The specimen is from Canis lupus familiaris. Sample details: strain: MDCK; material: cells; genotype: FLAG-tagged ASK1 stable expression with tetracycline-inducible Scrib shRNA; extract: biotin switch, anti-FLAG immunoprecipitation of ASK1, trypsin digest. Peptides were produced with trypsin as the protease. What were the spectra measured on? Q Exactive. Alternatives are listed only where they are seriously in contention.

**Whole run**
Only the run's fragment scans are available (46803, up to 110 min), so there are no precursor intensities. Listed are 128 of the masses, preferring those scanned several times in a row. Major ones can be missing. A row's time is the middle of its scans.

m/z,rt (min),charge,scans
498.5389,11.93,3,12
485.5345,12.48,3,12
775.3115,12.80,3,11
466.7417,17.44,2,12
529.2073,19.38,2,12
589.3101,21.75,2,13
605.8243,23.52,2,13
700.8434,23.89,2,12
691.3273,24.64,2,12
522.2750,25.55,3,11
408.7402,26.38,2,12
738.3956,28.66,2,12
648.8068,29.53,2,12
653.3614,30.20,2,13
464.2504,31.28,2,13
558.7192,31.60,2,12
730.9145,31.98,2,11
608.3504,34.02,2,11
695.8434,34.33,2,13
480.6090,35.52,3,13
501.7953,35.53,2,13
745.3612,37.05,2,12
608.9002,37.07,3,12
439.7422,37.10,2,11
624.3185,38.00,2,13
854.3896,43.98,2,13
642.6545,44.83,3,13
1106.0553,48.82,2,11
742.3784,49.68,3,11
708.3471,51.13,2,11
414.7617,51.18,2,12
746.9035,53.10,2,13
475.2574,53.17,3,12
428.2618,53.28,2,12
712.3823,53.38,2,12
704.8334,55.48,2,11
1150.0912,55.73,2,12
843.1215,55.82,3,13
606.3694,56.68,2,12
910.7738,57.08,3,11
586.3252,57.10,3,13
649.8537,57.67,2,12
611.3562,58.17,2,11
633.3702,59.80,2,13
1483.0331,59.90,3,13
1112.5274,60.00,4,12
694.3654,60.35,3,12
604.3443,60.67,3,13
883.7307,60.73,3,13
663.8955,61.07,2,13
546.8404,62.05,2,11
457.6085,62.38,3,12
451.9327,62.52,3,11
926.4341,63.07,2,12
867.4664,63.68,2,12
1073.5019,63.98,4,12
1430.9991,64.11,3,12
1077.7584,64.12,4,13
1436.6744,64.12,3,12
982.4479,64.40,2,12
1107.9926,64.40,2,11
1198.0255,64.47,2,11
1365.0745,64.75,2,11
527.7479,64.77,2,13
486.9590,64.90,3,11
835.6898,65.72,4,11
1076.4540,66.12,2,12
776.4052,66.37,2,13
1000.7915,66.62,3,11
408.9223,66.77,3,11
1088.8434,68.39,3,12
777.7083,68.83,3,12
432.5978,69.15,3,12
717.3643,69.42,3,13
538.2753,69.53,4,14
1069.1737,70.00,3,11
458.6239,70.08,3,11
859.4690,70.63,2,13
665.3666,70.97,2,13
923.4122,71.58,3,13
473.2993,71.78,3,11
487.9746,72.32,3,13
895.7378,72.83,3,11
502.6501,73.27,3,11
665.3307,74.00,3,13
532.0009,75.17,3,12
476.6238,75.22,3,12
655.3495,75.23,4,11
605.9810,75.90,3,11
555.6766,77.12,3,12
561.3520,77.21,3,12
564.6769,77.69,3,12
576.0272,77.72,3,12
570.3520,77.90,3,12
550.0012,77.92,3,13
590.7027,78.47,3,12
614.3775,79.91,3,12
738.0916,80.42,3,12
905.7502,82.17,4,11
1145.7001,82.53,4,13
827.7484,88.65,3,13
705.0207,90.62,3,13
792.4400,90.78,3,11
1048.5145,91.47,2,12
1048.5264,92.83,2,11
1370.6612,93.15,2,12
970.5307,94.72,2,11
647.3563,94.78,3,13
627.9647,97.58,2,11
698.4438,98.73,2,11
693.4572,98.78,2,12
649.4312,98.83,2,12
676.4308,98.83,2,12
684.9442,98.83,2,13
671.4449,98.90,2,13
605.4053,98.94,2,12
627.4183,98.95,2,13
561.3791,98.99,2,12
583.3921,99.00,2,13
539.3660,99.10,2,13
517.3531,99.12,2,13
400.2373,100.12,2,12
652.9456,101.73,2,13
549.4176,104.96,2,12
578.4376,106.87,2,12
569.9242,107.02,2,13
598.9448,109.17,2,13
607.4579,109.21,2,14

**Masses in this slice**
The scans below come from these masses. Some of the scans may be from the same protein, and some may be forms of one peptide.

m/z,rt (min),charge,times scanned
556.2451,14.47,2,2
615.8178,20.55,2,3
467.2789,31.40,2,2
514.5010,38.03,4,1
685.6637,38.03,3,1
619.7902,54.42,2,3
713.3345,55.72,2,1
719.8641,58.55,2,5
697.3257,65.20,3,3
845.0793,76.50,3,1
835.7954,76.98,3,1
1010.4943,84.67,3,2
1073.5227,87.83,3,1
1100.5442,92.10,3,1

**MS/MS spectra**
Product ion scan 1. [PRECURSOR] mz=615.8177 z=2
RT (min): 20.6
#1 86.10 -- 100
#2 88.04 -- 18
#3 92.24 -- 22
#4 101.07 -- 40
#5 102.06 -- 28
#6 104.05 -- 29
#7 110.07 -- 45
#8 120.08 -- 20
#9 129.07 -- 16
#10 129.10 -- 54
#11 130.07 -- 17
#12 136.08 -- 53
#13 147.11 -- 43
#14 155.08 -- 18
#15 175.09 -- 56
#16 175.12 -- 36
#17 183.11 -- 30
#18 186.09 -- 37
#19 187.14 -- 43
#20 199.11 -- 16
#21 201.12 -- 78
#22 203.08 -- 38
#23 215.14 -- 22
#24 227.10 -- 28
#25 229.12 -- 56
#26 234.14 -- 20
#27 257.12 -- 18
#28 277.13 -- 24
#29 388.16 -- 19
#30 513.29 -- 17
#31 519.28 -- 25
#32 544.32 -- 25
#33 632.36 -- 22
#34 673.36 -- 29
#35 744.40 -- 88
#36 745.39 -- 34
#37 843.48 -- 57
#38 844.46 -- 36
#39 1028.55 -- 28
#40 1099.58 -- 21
Peptide call: MAGQVAEQLQR
Confidence: confident
Also possible: none
Source protein: Laminin subunit beta-3 (LAMB3, A0A8C0SZC7)
Annotation:
86.10,L/I immonium
744.40,y6
843.48,y7
175.09,a2
101.07,Q immonium
203.08,b2
175.12,y1
673.36,y5
104.05,M immonium
102.06,E immonium
1028.55,y9
544.32,y4
1099.58,y10
388.16,b4
257.12,internal-AGQ

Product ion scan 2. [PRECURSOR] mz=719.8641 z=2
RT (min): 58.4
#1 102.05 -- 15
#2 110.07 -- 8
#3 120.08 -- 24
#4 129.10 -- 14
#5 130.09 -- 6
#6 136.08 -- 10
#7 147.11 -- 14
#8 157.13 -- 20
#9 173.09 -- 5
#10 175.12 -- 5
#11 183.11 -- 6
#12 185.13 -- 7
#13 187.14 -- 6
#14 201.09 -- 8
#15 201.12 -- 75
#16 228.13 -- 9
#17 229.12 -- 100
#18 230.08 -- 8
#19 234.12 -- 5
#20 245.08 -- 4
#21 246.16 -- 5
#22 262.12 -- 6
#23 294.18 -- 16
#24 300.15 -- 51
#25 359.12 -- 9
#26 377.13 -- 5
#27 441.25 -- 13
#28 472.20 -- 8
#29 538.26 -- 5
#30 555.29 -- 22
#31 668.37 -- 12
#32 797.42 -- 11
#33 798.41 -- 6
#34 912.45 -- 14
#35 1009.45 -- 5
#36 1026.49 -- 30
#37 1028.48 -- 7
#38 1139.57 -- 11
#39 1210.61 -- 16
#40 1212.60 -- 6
Peptide call: VEALNDEINFFK
Confidence: confident
Also possible: none
Source protein: Keratin, type II cytoskeletal 7 (KRT86, A0A8I3PV96) (or a close relative)
Annotation:
229.12,b2
201.12,a2
300.15,b3
1026.49,y8
120.08,F immonium
555.29,y4
157.13,internal-AL-CO
1210.61,y10
294.18,y2
102.05,E immonium
912.45,y7
147.11,y1
129.10,y1-H2O
441.25,y3
668.37,y5
1139.57,y9
797.42,y6
228.13,internal-LN
359.12,internal-NDE
472.20,internal-LNDE
230.08,internal-ND
201.09,internal-EA
185.13,internal-AL
130.09,y1-NH3
262.12,internal-NF
1009.45,y8-NH3
538.26,y4-NH3
234.12,internal-NF-CO
173.09,internal-EA-CO
245.08,internal-DE

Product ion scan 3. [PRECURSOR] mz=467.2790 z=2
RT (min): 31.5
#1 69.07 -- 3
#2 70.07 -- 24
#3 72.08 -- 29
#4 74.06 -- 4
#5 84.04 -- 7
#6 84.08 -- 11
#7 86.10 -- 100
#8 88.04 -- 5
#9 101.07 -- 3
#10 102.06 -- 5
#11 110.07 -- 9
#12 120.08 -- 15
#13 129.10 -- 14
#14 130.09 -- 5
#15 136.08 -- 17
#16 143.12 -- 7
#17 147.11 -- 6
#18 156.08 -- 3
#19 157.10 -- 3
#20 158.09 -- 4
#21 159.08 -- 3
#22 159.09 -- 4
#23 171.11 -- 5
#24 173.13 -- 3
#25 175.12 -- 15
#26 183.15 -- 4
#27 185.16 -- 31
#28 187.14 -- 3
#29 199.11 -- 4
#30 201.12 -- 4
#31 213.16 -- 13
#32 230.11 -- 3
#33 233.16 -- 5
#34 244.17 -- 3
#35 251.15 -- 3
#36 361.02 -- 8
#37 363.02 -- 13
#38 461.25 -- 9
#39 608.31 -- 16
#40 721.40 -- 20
Peptide call: IVIFTQGR
Confidence: fairly confident
Also possible: none
Source protein: Adenosine kinase (ADK, A0A8C0Q1S8)
Annotation:
86.10,L/I immonium
185.16,a2
72.08,V immonium
721.40,y6
608.31,y5
120.08,F immonium
175.12,y1
213.16,b2
461.25,y4
84.04,Q-NH3 immonium
158.09,y1-NH3
74.06,T immonium
101.07,Q immonium
230.11,internal-TQ

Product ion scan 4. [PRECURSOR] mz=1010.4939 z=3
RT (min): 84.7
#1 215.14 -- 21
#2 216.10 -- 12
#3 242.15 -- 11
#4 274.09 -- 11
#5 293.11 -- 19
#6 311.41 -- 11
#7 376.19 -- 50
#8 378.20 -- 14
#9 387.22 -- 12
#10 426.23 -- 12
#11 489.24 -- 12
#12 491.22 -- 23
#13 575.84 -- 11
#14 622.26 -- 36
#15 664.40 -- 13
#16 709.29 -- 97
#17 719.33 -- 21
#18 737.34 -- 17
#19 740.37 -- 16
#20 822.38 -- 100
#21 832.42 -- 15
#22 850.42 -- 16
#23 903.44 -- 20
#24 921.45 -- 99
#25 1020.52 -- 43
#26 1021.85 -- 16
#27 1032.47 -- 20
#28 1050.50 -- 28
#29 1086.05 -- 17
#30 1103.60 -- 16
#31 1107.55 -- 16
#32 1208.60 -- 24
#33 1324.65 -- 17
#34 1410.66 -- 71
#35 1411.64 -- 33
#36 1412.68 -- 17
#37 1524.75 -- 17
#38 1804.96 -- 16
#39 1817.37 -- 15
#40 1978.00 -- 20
Peptide call: TLYETELAELQSQISDTSVVLSMDNSR
Confidence: confident
Also possible: none
Source protein: Keratin, type II cytoskeletal 7 (KRT86, A0A8I3PV96) (or a close relative)
Annotation:
822.38,y7
921.45,b8
709.29,y6
1410.66,y13
376.19,y3
1020.52,y9
622.26,y5
1050.50,b9
1208.60,y11
491.22,y4
215.14,b2
719.33,b6-H2O
903.44,b8-H2O
293.11,internal-YE
737.34,b6
850.42,b7
1107.55,y10
832.42,b7-H2O
378.20,b3
216.10,internal-QS
489.24,b4-H2O
242.15,internal-LQ

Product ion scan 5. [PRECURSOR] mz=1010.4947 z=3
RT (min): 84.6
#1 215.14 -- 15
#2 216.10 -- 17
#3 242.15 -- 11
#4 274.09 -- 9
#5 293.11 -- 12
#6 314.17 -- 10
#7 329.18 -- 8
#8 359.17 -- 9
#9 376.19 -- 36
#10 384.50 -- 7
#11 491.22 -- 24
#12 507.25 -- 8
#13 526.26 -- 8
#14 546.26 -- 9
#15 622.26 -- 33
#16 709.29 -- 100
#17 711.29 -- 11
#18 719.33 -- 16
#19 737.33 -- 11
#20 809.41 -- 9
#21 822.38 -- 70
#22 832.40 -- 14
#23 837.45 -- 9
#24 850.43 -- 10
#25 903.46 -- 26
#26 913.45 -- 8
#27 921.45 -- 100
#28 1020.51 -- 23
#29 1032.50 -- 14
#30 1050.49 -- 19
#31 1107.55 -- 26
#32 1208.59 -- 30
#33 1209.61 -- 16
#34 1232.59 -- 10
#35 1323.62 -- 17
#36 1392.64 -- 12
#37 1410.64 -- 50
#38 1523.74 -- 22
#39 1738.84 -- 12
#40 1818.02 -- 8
Same precursor as scan 4 and at about the same time. The peaks in common include that scan's y4, y5, y6, y7, y9, y10, y11 and y13.
Peptide call: TLYETELAELQSQISDTSVVLSMDNSR
Confidence: confident
Also possible: none
Source protein: Keratin, type II cytoskeletal 7 (KRT86, A0A8I3PV96) (or a close relative)
Annotation:
709.29,y6
921.45,b8
822.38,y7
1410.64,y13
376.19,y3
622.26,y5
1208.59,y11
903.46,b8-H2O
1107.55,y10
491.22,y4
1020.51,y9
1523.74,y14
1050.49,b9
1323.62,y12
216.10,internal-QS
719.33,b6-H2O
215.14,b2
832.40,b7-H2O
1032.50,b9-H2O
1738.84,y16
293.11,internal-YE
1392.64,y13-H2O
242.15,internal-LQ
737.33,b6
850.43,b7
314.17,internal-ELA
359.17,y3-NH3
329.18,internal-LQS
507.25,b4

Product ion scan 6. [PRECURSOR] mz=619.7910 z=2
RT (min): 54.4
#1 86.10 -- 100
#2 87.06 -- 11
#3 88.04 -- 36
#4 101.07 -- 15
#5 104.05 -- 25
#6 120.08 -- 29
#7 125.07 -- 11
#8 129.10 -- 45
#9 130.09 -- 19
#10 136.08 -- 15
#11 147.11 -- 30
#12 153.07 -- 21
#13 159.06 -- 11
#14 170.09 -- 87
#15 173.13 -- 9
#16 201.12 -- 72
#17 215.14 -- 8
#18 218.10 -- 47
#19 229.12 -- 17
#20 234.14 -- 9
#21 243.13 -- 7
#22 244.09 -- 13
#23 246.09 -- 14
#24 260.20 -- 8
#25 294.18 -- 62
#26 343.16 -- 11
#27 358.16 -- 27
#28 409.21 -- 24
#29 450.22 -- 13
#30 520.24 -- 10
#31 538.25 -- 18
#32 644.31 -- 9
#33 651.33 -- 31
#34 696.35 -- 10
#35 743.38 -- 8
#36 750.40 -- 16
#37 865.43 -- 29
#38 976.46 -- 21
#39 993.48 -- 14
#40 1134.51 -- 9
Peptide call: NMQDVLEDFK
Confidence: fairly confident
Also possible: none
Source protein: Keratin, type II cytoskeletal 7 (KRT86, A0A8I3PV96) (or a close relative)
Annotation:
86.10,L/I immonium
294.18,y2
218.10,a2
129.10,y1-H2O
88.04,D immonium
651.33,y5
147.11,y1
120.08,F immonium
865.43,y7
358.16,internal-LED
104.05,M immonium
409.21,y3
976.46,y8-NH3
130.09,y1-NH3
538.25,y4
750.40,y6
101.07,Q immonium
246.09,b2
993.48,y8
244.09,internal-QD
343.16,internal-QDV
87.06,a1
520.24,y4-H2O
215.14,internal-LE-CO
243.13,internal-LE

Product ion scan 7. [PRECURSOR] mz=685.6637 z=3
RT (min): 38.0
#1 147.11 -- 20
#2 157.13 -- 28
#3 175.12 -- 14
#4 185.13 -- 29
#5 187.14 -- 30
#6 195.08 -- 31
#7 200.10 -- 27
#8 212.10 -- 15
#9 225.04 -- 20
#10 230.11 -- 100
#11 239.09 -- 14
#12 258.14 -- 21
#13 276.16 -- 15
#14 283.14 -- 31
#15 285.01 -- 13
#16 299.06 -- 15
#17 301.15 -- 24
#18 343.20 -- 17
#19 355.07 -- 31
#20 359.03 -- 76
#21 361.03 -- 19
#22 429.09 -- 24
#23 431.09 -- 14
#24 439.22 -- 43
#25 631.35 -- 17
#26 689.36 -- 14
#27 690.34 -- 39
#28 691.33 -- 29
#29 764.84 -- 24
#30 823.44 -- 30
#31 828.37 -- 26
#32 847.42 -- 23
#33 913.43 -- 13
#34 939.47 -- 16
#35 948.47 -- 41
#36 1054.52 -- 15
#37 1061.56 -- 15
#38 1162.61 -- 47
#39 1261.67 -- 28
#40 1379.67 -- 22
Peptide call: TQIAIC[+45.9877]PNNHEVHIYEK
Confidence: fairly confident
Also possible: none
Source protein: Actin-related protein 2/3 complex subunit (ARPC1B, A0A8C0NDL7)
Annotation:
230.11,b2
439.22,y3
690.34,y11++
764.84,y12++
1379.67,y11
258.14,y2-H2O
147.11,y1
343.20,b3
212.10,b2-H2O
276.16,y2
1054.52,y8
689.36,y5
913.43,y15++

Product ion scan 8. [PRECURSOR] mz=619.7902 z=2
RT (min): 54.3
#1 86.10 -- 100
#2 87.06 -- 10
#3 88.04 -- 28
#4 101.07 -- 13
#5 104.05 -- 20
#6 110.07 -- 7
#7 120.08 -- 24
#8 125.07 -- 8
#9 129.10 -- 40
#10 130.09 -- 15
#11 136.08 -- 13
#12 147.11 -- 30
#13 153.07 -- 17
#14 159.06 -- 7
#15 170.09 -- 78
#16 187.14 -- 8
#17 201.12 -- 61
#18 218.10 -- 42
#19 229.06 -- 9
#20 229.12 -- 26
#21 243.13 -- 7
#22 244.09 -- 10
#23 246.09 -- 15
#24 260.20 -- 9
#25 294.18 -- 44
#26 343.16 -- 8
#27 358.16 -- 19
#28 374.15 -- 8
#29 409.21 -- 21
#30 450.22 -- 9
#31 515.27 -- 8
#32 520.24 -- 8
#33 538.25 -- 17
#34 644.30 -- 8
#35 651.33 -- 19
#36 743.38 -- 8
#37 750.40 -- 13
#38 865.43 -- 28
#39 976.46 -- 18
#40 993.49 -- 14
The same precursor as scan 6 and at about the same time. Shared peaks include that scan's y1, y2, y3, y4, y5, y6, y7 and y8.
Peptide call: NMQDVLEDFK
Confidence: fairly confident
Also possible: none
Source protein: Keratin, type II cytoskeletal 7 (KRT86, A0A8I3PV96) (or a close relative)
Annotation:
86.10,L/I immonium
294.18,y2
218.10,a2
129.10,y1-H2O
147.11,y1
88.04,D immonium
865.43,y7
120.08,F immonium
409.21,y3
104.05,M immonium
358.16,internal-LED
651.33,y5
976.46,y8-NH3
538.25,y4
130.09,y1-NH3
246.09,b2
993.49,y8
101.07,Q immonium
750.40,y6
87.06,a1
244.09,internal-QD
229.06,b2-NH3
343.16,internal-QDV
520.24,y4-H2O
374.15,b3
243.13,internal-LE

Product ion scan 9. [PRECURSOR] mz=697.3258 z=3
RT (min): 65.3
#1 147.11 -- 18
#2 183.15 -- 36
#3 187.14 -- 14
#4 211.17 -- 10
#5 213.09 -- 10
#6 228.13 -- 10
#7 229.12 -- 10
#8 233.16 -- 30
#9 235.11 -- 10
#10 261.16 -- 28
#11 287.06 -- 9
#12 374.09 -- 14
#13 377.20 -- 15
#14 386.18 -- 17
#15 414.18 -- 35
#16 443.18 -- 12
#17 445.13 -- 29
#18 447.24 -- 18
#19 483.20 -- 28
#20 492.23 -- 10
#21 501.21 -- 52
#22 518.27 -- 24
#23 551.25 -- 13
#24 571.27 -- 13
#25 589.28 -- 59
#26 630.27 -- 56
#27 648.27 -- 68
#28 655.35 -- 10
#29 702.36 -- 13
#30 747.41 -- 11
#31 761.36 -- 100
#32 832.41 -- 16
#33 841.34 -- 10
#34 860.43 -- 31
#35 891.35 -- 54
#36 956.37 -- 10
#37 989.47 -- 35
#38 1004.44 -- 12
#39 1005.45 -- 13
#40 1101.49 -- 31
Peptide call: [+42.0106]-AYHSFLVEPISC[+45.9877]HAWNK
Confidence: fairly confident
Also possible: none
Source protein: Actin-related protein 2/3 complex subunit (ARPC1B, A0A8C0NDL7)
Annotation:
761.36,b6
648.27,b5
630.27,b5-H2O
891.35,y7
501.21,b4
989.47,b8
414.18,b3
1101.49,y9
860.43,b7
445.13,internal-SC[+45.9877]HA
261.16,y2
483.20,b4-H2O
518.27,y4
447.24,y3
147.11,y1
386.18,a3
374.09,internal-SC[+45.9877]H
1005.45,y8 isotope
551.25,y9++
1004.44,y8
235.11,internal-SF
229.12,internal-VE
287.06,internal-C[+45.9877]H

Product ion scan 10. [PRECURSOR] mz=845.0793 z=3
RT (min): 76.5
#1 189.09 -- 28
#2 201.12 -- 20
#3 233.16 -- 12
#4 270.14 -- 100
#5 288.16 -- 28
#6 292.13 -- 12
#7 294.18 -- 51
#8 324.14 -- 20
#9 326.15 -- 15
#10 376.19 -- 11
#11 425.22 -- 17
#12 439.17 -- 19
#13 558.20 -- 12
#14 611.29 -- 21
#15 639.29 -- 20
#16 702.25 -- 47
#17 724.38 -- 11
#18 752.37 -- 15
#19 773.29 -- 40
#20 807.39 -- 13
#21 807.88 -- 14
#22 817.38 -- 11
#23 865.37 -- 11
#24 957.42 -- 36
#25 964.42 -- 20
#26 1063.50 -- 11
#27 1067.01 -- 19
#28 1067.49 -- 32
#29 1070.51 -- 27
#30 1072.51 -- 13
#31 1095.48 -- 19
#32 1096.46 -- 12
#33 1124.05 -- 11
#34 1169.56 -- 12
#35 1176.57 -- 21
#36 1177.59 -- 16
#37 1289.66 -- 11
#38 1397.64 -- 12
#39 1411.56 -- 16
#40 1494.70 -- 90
Peptide call: STVLSLDWHPNNVLLAAGSC[+45.9877]DFK
Confidence: fairly confident
Also possible: none
Source protein: Actin-related protein 2/3 complex subunit (ARPC1B, A0A8C0NDL7)
Annotation:
270.14,b3-H2O
1494.70,y14
294.18,y2
702.25,y6
773.29,y7
957.42,y9
189.09,b2
288.16,b3
1070.51,y10
201.12,internal-TV
324.14,internal-WH
1067.01,y19++
439.17,internal-DWH
425.22,internal-PNNV
326.15,internal-PNN
807.88,y15-NH3++
807.39,y15-H2O++
558.20,y4
1397.64,y13
1169.56,y11

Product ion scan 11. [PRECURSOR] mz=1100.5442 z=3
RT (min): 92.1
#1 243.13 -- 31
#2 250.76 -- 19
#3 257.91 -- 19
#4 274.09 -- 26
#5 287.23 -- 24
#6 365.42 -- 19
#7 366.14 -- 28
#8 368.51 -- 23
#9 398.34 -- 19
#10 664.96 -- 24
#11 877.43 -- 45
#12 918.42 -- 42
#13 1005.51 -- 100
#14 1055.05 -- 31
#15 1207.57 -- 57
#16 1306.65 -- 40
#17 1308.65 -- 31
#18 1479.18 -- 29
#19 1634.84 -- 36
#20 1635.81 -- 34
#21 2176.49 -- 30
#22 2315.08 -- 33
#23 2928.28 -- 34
Peptide call: EIVDTNGAGDAFVGGFLSQLVSDKPLTEC[+45.9877]IR via the M+2 peak
Confidence: tentative
Also possible: EIVDTN[+0.9840]GAGDAFVGGFLSQLVSDKPLTEC[+45.9877]IR via the M+1 peak - doubtful
Either deamidation, or the instrument picked a heavier isotope.
Source protein: Adenosine kinase (ADK, A0A8C0Q1S8), if the peptide is right
Annotation (top candidate):
1005.51,y8
1207.57,y10
877.43,y7
1306.65,y11
1634.84,y14
243.13,b2

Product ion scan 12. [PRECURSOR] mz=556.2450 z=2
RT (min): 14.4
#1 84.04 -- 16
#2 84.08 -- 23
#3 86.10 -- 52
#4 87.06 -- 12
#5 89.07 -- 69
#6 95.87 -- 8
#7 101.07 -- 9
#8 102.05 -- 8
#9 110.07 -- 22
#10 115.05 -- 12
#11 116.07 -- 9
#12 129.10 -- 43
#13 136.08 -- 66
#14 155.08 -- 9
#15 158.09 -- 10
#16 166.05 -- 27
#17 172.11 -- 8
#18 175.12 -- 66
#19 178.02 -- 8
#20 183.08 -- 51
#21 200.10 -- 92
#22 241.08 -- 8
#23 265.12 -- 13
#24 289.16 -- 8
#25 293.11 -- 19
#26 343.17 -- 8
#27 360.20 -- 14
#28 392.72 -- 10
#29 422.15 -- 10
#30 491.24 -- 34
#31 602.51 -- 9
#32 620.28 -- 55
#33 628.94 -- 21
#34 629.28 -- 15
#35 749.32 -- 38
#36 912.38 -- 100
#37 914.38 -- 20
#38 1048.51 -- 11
Peptide call: AQYEEMANR
Confidence: confident
Also possible: none
Source protein: Keratin, type II cytoskeletal 7 (KRT86, A0A8I3PV96) (or a close relative)
Annotation:
912.38,y7
200.10,b2
175.12,y1
136.08,Y immonium
620.28,y5
183.08,b2-NH3
749.32,y6
491.24,y4
293.11,internal-YE
84.04,E-H2O immonium
360.20,y3
265.12,internal-YE-CO
87.06,N immonium
422.15,internal-YEE
158.09,y1-NH3
101.07,Q immonium
289.16,y2
172.11,a2
343.17,y3-NH3
102.05,E immonium

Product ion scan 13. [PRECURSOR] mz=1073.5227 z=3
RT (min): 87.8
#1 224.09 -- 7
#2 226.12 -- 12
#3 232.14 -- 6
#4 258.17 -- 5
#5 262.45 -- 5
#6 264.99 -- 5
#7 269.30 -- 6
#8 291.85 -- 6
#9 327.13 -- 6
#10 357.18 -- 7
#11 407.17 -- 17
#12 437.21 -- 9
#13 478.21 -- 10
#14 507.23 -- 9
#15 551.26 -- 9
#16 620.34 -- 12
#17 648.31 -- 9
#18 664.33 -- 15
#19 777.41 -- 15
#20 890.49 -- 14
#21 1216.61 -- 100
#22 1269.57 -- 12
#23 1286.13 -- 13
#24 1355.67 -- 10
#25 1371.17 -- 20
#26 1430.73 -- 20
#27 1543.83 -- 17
Peptide call: GYWAGLDASAQTTSHELTIPNDLIGC[+45.9877]IIGR
Confidence: fairly confident
Also possible: none
Source protein: Uncharacterized protein (LOC100856028, A0A8I3Q595)
Annotation:
1216.61,y11
1430.73,y13
1371.17,y26++
407.17,b3
1543.83,y14
664.33,y6
777.41,y7
890.49,y8
1286.13,y24++
478.21,b4
648.31,b6
357.18,internal-AGLD
232.14,y2
327.13,internal-PND

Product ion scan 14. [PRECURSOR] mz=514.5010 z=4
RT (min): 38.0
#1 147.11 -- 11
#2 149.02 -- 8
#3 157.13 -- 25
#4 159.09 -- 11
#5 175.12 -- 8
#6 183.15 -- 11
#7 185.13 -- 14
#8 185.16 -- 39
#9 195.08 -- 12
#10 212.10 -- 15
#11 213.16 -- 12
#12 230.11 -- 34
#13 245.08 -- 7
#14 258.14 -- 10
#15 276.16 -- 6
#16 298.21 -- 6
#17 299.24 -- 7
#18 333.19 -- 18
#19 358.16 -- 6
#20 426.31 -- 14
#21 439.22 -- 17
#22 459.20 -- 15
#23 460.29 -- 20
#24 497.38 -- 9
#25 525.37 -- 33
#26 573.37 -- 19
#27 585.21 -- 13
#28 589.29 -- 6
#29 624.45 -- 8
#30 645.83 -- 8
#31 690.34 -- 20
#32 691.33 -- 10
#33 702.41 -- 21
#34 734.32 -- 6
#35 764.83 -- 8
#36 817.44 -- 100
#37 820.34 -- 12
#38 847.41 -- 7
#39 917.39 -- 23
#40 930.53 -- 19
The same neutral mass as scan 7, in a different charge state and at about the same time. The peaks in common include that scan's b2, y1, y2, y3, y11++ and y12++.
Peptide call: TQIAIC[+45.9877]PNNHEVHIYEK
Confidence: fairly confident
Also possible: none
Source protein: Actin-related protein 2/3 complex subunit (ARPC1B, A0A8C0NDL7)
Annotation:
230.11,b2
690.34,y11++
439.22,y3
212.10,b2-H2O
147.11,y1
258.14,y2-H2O
764.83,y12++
276.16,y2
Probably co-isolated: VLDELTLAR, charge 2, m/z 515.30; its peaks: y1 175.12, b2 213.16, y4 460.29, y5 573.37, y6 702.41, y7 817.44, y8 930.53

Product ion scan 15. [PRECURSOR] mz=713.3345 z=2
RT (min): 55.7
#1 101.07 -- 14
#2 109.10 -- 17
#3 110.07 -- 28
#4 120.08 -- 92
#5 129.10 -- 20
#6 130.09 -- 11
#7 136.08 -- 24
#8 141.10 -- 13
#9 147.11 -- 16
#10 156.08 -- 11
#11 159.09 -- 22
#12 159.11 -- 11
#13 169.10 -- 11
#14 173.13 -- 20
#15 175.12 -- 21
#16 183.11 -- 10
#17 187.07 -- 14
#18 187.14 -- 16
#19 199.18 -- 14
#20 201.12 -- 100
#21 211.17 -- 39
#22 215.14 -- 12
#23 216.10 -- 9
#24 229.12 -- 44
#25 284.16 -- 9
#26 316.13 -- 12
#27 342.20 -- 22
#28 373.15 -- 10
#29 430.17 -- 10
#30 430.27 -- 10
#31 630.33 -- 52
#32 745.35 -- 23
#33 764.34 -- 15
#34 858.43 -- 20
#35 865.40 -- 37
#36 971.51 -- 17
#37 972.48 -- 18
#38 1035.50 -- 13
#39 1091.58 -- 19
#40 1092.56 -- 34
Peptide call: EGFGGLTC[+45.9877]NAAALR
Confidence: fairly confident
Also possible: none
Source protein: Laminin subunit beta-3 (LAMB3, A0A8C0SZC7)
Annotation:
120.08,F immonium
865.40,y8
175.12,y1
764.34,y7
187.07,b2
1035.50,y10
316.13,b3-H2O
373.15,b4-H2O
430.17,b5-H2O
430.27,y4

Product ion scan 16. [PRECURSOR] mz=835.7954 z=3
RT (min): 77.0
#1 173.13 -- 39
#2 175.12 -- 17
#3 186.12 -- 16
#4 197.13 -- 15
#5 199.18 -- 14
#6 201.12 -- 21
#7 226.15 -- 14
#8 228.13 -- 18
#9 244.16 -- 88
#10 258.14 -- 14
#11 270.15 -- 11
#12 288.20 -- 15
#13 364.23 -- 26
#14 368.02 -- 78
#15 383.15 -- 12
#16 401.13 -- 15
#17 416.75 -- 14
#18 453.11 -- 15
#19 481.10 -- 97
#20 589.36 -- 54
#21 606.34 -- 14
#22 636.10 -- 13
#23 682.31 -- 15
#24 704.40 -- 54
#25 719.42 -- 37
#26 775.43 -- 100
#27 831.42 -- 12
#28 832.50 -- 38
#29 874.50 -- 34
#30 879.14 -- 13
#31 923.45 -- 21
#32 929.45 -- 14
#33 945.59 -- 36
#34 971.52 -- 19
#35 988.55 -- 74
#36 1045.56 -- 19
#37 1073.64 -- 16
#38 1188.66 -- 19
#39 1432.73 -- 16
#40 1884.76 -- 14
Peptide call: IIHLNQLLQEDSLNVADLTSLR
Confidence: confident
Also possible: none
Source protein: Proteasome activator complex subunit 2 (PSME2, A0A8C0PY46)
Annotation:
775.43,y7
988.55,y9
704.40,y6
589.36,y5
173.13,internal-SL-CO
832.50,b7
719.42,b6
945.59,b8
874.50,y8
364.23,b3
201.12,internal-SL
1188.66,y11
971.52,y9-NH3
228.13,internal-LN
175.12,y1
1073.64,b9
1432.73,y13
288.20,y2
199.18,a2
416.75,b7++

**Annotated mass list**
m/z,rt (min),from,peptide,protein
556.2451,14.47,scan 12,AQYEEMANR,KRT86 (or a close relative)
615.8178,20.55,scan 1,MAGQVAEQLQR,LAMB3
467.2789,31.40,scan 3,IVIFTQGR,ADK
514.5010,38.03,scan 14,TQIAIC[+45.9877]PNNHEVHIYEK,ARPC1B
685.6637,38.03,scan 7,TQIAIC[+45.9877]PNNHEVHIYEK,ARPC1B
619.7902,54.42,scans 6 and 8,NMQDVLEDFK,KRT86 (or a close relative)
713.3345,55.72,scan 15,EGFGGLTC[+45.9877]NAAALR,LAMB3
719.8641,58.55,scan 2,VEALNDEINFFK,KRT86 (or a close relative)
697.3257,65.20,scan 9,[+42.0106]-AYHSFLVEPISC[+45.9877]HAWNK,ARPC1B
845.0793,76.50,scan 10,STVLSLDWHPNNVLLAAGSC[+45.9877]DFK,ARPC1B
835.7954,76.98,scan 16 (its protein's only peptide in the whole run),IIHLNQLLQEDSLNVADLTSLR,PSME2 (rests on one peptide)
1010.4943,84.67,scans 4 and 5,TLYETELAELQSQISDTSVVLSMDNSR,KRT86 (or a close relative)
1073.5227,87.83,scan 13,GYWAGLDASAQTTSHELTIPNDLIGC[+45.9877]IIGR,Uncharacterized protein (A0A8I3Q595)
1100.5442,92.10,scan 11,EIVDTNGAGDAFVGGFLSQLVSDKPLTEC[+45.9877]IR via the M+2 peak (uncertain),"ADK, if the peptide is right"

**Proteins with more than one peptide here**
- Scans 1 and 15: 2 peptides of Laminin subunit beta-3 (LAMB3, A0A8C0SZC7). These scans cover residues 504-517 and 831-841 of its 1172 residues.
- Scans 2, 4, 5, 6, 8 and 12: 4 peptides of Keratin, type II cytoskeletal 7 (KRT86, A0A8I3PV96). These scans cover residues 168-177, 215-253 and 266-274 of its 558 residues.
- Scans 7, 9, 10 and 14: 3 peptides of Actin-related protein 2/3 complex subunit (ARPC1B, A0A8C0NDL7). These scans cover residues 2-18, 21-37 and 143-165 of its 372 residues.